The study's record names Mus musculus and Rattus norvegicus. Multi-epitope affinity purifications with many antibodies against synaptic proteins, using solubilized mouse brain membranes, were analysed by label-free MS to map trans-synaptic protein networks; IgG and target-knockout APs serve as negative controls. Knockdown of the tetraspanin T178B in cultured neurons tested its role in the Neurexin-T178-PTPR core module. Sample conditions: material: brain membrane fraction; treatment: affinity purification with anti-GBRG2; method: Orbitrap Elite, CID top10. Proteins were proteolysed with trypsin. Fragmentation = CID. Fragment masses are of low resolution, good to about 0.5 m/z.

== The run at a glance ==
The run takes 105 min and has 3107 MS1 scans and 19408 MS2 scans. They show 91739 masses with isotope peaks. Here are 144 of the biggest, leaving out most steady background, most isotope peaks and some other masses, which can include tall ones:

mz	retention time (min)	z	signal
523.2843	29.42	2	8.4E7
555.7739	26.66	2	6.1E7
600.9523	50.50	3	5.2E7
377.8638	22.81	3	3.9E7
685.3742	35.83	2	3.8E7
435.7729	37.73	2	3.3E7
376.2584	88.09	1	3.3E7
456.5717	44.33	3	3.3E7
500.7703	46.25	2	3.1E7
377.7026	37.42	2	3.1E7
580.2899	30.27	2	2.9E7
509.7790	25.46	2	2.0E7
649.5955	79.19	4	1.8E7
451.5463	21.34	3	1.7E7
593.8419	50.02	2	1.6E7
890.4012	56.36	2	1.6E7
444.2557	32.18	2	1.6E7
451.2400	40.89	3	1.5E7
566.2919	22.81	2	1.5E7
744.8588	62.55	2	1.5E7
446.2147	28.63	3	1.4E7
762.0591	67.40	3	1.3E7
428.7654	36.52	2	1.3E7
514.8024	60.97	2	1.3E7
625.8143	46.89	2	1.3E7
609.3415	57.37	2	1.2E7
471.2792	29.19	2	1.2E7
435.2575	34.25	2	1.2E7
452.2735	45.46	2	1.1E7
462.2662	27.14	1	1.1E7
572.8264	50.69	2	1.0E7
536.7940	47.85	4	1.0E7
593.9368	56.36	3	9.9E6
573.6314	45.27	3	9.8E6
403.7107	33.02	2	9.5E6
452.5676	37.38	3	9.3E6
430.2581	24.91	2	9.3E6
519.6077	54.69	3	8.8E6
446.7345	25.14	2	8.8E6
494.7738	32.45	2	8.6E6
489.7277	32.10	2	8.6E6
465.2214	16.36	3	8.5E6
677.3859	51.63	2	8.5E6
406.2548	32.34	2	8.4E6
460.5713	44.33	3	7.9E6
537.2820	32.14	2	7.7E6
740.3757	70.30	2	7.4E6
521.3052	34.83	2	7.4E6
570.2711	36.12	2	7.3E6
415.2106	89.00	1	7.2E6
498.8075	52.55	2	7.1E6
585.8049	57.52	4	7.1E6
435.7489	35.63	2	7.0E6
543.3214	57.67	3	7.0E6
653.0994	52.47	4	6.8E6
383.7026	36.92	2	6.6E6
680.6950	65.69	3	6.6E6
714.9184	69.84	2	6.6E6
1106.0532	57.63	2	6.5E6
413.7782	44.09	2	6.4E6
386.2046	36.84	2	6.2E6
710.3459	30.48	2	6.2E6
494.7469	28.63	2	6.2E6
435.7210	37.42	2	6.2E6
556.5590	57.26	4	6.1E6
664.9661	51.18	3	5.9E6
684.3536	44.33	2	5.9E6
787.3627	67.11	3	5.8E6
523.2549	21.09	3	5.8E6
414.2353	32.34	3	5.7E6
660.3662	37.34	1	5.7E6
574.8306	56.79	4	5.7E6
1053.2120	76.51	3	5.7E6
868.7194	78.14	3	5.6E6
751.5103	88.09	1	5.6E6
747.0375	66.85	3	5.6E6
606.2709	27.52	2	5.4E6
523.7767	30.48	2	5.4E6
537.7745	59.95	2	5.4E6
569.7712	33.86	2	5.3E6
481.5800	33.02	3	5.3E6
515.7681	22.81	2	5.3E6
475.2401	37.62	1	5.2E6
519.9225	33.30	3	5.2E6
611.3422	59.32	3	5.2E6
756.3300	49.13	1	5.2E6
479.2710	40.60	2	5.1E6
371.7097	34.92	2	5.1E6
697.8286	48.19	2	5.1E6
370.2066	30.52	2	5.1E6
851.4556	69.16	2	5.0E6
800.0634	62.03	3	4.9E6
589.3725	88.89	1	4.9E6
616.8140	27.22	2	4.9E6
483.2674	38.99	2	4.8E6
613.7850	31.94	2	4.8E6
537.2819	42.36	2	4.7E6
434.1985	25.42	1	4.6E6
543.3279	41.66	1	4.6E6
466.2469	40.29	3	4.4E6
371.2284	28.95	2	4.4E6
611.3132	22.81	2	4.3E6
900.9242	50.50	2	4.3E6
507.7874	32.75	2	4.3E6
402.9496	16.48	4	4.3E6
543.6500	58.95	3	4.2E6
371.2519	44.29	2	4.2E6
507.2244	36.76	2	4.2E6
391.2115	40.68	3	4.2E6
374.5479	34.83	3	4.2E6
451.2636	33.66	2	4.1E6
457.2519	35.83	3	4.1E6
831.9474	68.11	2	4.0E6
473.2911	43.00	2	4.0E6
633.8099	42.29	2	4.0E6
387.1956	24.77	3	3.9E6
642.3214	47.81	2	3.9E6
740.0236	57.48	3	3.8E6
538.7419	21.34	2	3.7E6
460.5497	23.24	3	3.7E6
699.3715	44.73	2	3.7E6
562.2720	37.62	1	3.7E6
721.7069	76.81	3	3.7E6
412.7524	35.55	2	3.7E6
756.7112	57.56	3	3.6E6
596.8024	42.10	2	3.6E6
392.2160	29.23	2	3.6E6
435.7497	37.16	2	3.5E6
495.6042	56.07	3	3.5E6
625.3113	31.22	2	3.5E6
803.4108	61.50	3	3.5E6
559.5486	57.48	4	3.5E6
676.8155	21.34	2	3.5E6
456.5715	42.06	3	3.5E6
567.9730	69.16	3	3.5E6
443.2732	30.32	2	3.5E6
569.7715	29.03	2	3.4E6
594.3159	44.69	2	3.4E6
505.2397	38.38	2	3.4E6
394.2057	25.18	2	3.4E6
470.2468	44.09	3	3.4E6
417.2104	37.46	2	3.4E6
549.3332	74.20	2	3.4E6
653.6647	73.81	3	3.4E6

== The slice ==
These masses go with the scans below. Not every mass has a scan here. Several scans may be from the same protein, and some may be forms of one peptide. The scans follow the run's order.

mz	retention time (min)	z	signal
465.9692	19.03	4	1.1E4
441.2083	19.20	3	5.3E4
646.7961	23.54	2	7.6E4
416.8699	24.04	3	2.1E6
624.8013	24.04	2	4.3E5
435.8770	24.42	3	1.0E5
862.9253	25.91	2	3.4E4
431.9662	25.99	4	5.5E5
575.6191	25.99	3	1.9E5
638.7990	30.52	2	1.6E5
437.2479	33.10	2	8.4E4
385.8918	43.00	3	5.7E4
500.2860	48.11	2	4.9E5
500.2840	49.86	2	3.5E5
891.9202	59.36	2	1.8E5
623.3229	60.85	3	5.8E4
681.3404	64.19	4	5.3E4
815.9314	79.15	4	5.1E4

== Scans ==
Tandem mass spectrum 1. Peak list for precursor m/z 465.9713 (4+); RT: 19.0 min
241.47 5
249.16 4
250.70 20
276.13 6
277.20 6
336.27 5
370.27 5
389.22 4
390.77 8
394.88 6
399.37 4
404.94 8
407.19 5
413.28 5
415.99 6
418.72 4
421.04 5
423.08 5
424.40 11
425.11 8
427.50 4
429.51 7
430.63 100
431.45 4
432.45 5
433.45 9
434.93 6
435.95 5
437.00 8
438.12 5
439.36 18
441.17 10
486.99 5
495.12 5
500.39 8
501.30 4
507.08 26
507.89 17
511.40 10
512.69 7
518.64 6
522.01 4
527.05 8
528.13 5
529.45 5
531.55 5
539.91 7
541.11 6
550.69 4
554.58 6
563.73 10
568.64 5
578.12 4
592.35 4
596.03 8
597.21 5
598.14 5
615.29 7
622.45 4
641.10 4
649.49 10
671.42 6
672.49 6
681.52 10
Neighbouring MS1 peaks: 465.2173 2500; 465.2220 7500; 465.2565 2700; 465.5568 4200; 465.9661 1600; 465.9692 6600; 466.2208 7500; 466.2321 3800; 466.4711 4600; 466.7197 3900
Match: SRPGLC[+57.0215]HM[+15.9949]YKDSHTR (prob. 0.99)
Labelled peaks: y4^2 at 250.70, b5 at 511.40, b11^2 at 681.52, y4 at 500.39, b7^2 at 404.94, y9^2 at 596.03, b6 at 671.42, y3 at 413.28

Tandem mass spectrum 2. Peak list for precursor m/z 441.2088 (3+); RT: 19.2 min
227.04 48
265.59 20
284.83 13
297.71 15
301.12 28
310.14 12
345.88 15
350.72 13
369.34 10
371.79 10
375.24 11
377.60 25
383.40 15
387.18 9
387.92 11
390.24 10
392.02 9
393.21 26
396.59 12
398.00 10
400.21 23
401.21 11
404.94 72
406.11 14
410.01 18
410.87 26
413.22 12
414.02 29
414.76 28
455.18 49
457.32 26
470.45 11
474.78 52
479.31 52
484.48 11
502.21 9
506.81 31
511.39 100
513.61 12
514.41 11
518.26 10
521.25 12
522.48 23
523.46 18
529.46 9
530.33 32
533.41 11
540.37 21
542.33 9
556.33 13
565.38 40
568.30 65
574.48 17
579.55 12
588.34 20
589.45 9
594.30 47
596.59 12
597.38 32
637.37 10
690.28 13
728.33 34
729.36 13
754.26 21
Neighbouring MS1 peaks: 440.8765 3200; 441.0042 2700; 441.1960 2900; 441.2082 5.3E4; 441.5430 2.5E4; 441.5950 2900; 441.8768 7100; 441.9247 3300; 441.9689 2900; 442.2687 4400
Match: [+57.0215]-SRPGLC[+57.0215]HM[+15.9949]YK (prob. 0.85)
Labelled peaks: y8^2 at 511.39, b5 at 568.30, b4 at 455.18, y4 at 594.30, b6 at 728.33, b8^2 at 506.81, b2 at 301.12, y3 at 457.32, y5^2 at 377.60, y5 at 754.26, b9^2 at 588.34, b6 13C at 729.36, b5^2 at 284.83, y2 at 310.14

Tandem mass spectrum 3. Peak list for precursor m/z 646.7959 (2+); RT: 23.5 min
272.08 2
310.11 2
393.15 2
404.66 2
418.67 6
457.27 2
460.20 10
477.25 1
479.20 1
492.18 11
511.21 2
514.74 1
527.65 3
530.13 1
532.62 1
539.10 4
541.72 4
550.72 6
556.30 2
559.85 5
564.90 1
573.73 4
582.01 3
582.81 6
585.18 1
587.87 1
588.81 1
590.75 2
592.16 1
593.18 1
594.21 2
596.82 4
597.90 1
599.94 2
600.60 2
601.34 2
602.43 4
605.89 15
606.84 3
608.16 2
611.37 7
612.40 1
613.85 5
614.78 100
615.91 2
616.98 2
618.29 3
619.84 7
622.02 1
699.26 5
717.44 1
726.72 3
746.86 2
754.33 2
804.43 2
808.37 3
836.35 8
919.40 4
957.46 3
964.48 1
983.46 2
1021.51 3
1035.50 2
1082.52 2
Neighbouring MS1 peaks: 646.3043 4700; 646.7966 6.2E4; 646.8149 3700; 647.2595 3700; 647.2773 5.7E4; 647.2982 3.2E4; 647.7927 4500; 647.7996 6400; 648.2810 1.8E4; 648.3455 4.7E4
Match: [+27.9949]-SRPGLC[+57.0215]HM[+15.9949]YK (prob. 0.20); S[+27.9949]RPGLC[+57.0215]HM[+15.9949]YK (prob. 0.20)
The fragments leave the site open.
Labelled peaks (best match): b8^2 at 492.18, b7 at 836.35, b6 at 699.26, b5 at 539.10, a7 at 808.37, y8 at 1021.51, b8 at 983.46, y4 at 594.21, b2 at 272.08

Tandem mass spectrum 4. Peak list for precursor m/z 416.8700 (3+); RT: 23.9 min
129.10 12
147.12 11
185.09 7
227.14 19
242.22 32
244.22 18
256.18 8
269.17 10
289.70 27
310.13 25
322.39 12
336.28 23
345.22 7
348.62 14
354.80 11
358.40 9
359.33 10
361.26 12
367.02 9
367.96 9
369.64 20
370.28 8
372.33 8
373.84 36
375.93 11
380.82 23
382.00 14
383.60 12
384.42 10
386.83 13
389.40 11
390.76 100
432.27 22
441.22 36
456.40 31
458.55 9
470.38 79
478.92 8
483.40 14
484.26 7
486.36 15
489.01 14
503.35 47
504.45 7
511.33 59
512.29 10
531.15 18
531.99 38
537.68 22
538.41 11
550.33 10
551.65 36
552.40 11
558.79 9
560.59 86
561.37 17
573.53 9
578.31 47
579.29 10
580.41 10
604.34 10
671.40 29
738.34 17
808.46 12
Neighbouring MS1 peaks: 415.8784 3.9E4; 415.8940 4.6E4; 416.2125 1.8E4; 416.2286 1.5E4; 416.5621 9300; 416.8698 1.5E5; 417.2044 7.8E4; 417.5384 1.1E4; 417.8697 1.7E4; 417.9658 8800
Relative to scan 2, this peptide measures about 73.02 Da lighter. The peaks in common include that scan's y2. Shifted by that mass, divided by the ion's charge: that scan's b8^2 to 470.38, b9^2 to 551.65.
Match: SRPGLC[+57.0215]HMYK (prob. 0.99)
Labelled peaks: b8^2 at 470.38, b5 at 511.33, y4 at 578.31, y8^2 at 503.35, b9^2 at 551.65, y3 at 441.22, b6 at 671.40, y4^2 at 289.70, y2 at 310.13, b6^2 at 336.28, y5^2 at 369.64, b2-NH3 at 227.14, b2 at 244.22, y5 at 738.34, y1-H2O at 129.10, b7 at 808.46, y1 at 147.12, y4 13C at 579.29, b5 13C at 512.29, b5^2 at 256.18

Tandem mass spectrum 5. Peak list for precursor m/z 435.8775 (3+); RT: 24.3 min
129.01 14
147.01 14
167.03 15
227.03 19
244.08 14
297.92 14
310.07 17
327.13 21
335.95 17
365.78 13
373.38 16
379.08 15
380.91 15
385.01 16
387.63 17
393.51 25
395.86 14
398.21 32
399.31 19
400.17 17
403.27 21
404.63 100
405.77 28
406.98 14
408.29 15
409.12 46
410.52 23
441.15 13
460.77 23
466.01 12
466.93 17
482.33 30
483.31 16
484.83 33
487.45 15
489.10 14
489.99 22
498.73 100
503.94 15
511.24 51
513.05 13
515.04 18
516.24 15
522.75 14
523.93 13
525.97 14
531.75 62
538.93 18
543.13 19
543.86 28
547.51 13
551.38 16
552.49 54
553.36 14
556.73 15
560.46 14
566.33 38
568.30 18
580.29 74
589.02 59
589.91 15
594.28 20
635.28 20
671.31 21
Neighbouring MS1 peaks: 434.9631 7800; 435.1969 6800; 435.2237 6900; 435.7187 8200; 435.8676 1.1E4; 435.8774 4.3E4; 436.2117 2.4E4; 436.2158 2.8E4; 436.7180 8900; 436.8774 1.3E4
Relative to scan 4, the neutral mass is about 57.02 Da heavier. Shared peaks include scan 4's b2, b5, b6, y1, y2 and y3. Shifted by that mass, divided by the ion's charge: scan 4's b8^2 to 498.73, b9^2 to 580.29, y4 to 635.28, y8^2 to 531.75.
Match: SRPGLC[+57.0215]H[+57.0215]MYK (prob. 0.70); SRPGLC[+57.0215]HM[+57.0215]YK (prob. 0.05)
The fragments leave the site open.
Labelled peaks (best match): b8^2 at 498.73, b9^2 at 580.29, y8^2 at 531.75, b5 at 511.24, b4 or y5^2 at 398.21, b6 at 671.31, y4 at 635.28, y2 at 310.07, y1 at 147.01, b2 at 244.08, y3 at 441.15

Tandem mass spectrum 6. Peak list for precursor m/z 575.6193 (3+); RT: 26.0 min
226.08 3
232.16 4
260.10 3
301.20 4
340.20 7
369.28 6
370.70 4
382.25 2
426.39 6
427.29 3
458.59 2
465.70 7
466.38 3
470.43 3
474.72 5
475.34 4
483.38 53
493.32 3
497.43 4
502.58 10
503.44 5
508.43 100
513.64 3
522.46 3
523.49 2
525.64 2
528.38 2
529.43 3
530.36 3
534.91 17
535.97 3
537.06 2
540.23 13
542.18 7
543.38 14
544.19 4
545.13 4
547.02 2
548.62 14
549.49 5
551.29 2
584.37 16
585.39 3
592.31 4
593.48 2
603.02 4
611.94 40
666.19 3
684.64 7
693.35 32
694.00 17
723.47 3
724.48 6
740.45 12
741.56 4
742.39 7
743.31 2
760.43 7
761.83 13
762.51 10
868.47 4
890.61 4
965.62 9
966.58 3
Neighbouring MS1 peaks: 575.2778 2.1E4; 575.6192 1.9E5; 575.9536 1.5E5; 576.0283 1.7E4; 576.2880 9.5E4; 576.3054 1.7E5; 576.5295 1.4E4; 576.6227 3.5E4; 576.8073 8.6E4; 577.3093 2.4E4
Match: TTHYGSLPQK[+27.9949]SQHGR (prob. 0.85)
Labelled peaks: y13^3 at 508.43, y8^2 at 483.38, y11^2 at 611.94, y12^2 at 693.35, y5 at 584.37, y13^2 at 761.83, y9^2 at 540.23, y6 at 740.45, y8 at 965.62, b7 at 760.43, b7-H2O at 742.39, b3 at 340.20, y3 at 369.28, y6 13C at 741.56, y2 at 232.16, y7 at 868.47, y4 at 497.43, y5 13C at 585.39, y8 13C at 966.58, b9^2 at 493.32, b7-H2O 13C at 743.31

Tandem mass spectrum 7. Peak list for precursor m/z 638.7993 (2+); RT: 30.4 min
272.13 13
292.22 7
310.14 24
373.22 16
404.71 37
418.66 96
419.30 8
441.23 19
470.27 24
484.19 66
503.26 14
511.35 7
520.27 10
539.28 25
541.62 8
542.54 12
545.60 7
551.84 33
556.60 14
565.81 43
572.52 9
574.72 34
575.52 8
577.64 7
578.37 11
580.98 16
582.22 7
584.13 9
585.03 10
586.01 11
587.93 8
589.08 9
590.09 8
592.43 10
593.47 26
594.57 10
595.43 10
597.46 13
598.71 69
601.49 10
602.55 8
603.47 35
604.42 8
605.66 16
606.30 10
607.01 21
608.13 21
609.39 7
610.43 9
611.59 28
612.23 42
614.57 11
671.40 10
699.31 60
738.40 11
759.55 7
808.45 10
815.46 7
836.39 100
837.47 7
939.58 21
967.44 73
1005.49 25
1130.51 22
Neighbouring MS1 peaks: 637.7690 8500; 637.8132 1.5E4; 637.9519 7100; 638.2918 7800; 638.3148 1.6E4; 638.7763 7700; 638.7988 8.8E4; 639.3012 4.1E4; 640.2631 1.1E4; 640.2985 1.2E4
Match: S[+27.9949]RPGLC[+57.0215]HMYK (prob. 0.45); [+27.9949]-SRPGLC[+57.0215]HMYK (prob. 0.40)
The fragments leave the site open.
Labelled peaks (best match): b7 at 836.39, b7^2 at 418.66, b8 at 967.44, b8^2 at 484.19, b6 at 699.31, b9^2 at 565.81, y8 at 1005.49, b5 at 539.28, y2 at 310.14, b9 at 1130.51, y3 at 441.23, y8^2 at 503.26, b2 at 272.13, y4 at 578.37, y5 at 738.40, y2-H2O at 292.22, a5 at 511.35, b7 13C at 837.47

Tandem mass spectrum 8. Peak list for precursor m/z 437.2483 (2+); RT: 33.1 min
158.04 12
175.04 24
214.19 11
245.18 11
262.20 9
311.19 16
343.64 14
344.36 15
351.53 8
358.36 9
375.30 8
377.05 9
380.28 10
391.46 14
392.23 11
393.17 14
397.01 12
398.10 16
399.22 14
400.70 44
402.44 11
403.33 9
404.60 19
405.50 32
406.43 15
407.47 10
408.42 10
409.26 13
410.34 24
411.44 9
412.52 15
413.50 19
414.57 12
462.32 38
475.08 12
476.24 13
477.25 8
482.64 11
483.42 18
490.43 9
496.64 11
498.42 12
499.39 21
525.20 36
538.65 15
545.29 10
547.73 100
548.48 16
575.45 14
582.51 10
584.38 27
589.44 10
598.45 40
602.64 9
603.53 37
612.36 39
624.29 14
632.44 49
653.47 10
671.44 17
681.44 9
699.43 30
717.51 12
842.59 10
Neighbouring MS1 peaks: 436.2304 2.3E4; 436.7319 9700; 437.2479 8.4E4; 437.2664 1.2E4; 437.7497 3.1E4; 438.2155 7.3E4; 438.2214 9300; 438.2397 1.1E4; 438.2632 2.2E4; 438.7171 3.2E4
Match: [+27.9949]-GRGLSLSR (prob. 0.85)
Labelled peaks: y6 at 632.44, b6 at 612.36, y4 at 462.32, b7 at 699.43, y1 at 175.04, b5 at 499.39, y5 at 575.45, a2 at 214.19, y2-NH3 at 245.18, b7-H2O at 681.44, y2 at 262.20, y3 at 375.30

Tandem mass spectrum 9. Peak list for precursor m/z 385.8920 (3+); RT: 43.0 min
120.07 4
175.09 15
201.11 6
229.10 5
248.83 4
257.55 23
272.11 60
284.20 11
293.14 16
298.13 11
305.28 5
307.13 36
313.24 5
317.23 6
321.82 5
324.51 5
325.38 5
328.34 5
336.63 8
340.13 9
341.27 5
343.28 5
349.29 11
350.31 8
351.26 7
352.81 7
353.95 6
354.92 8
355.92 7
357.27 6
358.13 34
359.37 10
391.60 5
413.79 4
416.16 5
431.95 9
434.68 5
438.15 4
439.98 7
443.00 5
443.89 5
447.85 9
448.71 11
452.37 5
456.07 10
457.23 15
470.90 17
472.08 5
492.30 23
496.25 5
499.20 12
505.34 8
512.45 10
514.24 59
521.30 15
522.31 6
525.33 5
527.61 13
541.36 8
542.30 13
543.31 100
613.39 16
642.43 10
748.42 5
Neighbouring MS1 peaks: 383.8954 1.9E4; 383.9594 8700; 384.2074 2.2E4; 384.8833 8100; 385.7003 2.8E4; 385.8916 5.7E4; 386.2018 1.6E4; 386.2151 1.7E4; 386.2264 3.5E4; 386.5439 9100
Match: [+27.9949]-RGSGKVPWLK (prob. 0.35); RGSGK[+27.9949]VPWLK (prob. 0.30); RGS[+27.9949]GKVPWLK (prob. 0.25)
The fragments leave the site open.
Labelled peaks (best match): y4 at 543.31, y4^2 at 272.11, b5 at 514.24, b6^2 at 307.13, b5^2 or y6^3 at 257.55, b6 at 613.39, b6-H2O^2 at 298.13, y5 at 642.43, b9^2 at 505.34, y5^2 at 321.82, y4-H2O at 525.33

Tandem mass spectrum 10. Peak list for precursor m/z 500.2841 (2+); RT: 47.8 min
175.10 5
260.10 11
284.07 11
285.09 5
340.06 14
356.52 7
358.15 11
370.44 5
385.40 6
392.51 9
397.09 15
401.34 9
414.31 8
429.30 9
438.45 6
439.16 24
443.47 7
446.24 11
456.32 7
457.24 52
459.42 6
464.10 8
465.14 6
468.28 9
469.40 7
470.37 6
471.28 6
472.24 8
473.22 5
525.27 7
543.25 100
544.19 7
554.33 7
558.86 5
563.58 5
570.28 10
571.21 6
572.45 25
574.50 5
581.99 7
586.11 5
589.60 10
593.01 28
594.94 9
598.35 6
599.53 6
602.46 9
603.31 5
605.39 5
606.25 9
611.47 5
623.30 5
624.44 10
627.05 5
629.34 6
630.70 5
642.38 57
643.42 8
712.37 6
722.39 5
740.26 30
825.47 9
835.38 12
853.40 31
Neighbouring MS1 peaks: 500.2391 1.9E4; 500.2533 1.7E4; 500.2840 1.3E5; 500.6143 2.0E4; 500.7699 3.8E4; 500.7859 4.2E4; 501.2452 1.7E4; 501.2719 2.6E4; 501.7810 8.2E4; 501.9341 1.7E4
Match: [+27.9949]-GSGKVPWLK (prob. 0.65); GS[+27.9949]GKVPWLK (prob. 0.20)
The fragments leave the site open.
Labelled peaks (best match): y4 at 543.25, y5 at 642.38, b5 at 457.24, b8 at 853.40, b7 at 740.26, b5-H2O at 439.16, b4-H2O at 340.06, b8-H2O at 835.38, y3 at 446.24, b4 at 358.15, y2 at 260.10, y7^2 at 414.31, y5 13C at 643.42, y4 13C at 544.19, b6 at 554.33, y4-H2O at 525.27, a7 at 712.37, b7-H2O at 722.39

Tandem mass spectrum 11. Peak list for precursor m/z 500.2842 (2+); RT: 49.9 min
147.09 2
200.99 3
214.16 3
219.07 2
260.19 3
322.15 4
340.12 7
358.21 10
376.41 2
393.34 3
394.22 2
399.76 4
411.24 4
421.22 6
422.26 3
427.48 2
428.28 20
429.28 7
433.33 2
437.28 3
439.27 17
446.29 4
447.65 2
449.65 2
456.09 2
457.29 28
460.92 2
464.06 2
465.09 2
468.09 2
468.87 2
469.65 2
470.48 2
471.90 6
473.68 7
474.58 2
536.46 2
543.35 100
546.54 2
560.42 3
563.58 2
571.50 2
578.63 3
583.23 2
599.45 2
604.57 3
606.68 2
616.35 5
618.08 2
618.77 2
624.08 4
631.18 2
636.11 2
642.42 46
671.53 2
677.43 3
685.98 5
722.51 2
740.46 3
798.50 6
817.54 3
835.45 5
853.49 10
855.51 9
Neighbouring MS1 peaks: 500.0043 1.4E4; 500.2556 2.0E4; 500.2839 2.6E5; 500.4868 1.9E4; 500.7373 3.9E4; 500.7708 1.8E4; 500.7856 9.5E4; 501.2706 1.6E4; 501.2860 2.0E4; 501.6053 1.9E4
Match: GSGK[+27.9949]VPWLK (prob. 0.90)
Labelled peaks: y4 at 543.35, y5 at 642.42, b5 at 457.29, y3-H2O or y7^2 at 428.28, b5-H2O at 439.27, b4 at 358.21, b8 at 853.49, y7 at 855.51, b4-H2O at 340.12, y8^2 at 471.90, y6 at 798.50, b8-H2O at 835.45, y3 at 446.29, y6^2 at 399.76, b7 at 740.46, y2 at 260.19, y1 at 147.09

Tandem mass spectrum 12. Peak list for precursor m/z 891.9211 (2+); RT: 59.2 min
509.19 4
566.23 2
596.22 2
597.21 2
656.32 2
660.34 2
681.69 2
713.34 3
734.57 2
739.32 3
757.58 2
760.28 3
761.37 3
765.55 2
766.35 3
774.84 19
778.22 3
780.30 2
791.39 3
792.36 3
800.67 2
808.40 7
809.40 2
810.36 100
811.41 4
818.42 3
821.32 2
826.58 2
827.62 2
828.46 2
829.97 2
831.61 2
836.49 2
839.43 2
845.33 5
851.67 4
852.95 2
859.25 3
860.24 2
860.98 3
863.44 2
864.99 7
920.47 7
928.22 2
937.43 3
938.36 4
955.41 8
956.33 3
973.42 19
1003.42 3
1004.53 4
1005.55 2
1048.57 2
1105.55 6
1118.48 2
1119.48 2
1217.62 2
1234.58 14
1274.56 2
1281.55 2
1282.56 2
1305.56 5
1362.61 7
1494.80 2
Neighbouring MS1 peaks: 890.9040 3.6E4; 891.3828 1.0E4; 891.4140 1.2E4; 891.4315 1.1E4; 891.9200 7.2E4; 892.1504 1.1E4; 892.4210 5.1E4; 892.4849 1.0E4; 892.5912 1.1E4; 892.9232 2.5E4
Match: unassigned

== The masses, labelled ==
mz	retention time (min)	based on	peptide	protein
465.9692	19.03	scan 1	SRPGLC[+57.0215]HM[+15.9949]YKDSHTR	Mbp (or a close relative)
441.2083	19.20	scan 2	[+57.0215]-SRPGLC[+57.0215]HM[+15.9949]YK	Mbp (or a close relative)
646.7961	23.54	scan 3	[+27.9949]-SRPGLC[+57.0215]HM[+15.9949]YK (only a guess)	Mbp (or a close relative), if the peptide is right
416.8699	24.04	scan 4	SRPGLC[+57.0215]HMYK	Mbp (or a close relative)
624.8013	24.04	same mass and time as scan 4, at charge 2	SRPGLC[+57.0215]HMYK	Mbp (or a close relative)
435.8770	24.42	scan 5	SRPGLC[+57.0215]H[+57.0215]MYK (uncertain)	Mbp (or a close relative), if the peptide is right
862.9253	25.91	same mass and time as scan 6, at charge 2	TTHYGSLPQK[+27.9949]SQHGR	Mbp (or a close relative)
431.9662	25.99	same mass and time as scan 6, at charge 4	TTHYGSLPQK[+27.9949]SQHGR	Mbp (or a close relative)
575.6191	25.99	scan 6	TTHYGSLPQK[+27.9949]SQHGR	Mbp (or a close relative)
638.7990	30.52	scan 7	S[+27.9949]RPGLC[+57.0215]HMYK (site uncertain)	Mbp (or a close relative)
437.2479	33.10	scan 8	[+27.9949]-GRGLSLSR	Mbp (or a close relative)
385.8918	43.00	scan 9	[+27.9949]-RGSGKVPWLK (site uncertain)	Mbp (or a close relative)
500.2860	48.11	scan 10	[+27.9949]-GSGKVPWLK (site uncertain)	Mbp (or a close relative)
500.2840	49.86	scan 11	GSGK[+27.9949]VPWLK	Mbp (or a close relative)
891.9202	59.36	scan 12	not assigned	-
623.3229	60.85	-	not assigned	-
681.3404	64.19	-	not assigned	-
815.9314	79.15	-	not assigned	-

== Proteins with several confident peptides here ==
- Scans 1, 2, 4, 6, 7, 8, 9, 10 and 11: 6 peptides of Isoform 4 of Myelin basic protein (Mbp, P04370-4). These scans cover residues 53-62, 74-103 and 130-137 of its 195 residues. Each could also come from a close relative. Scans 3 and 5 may belong here too.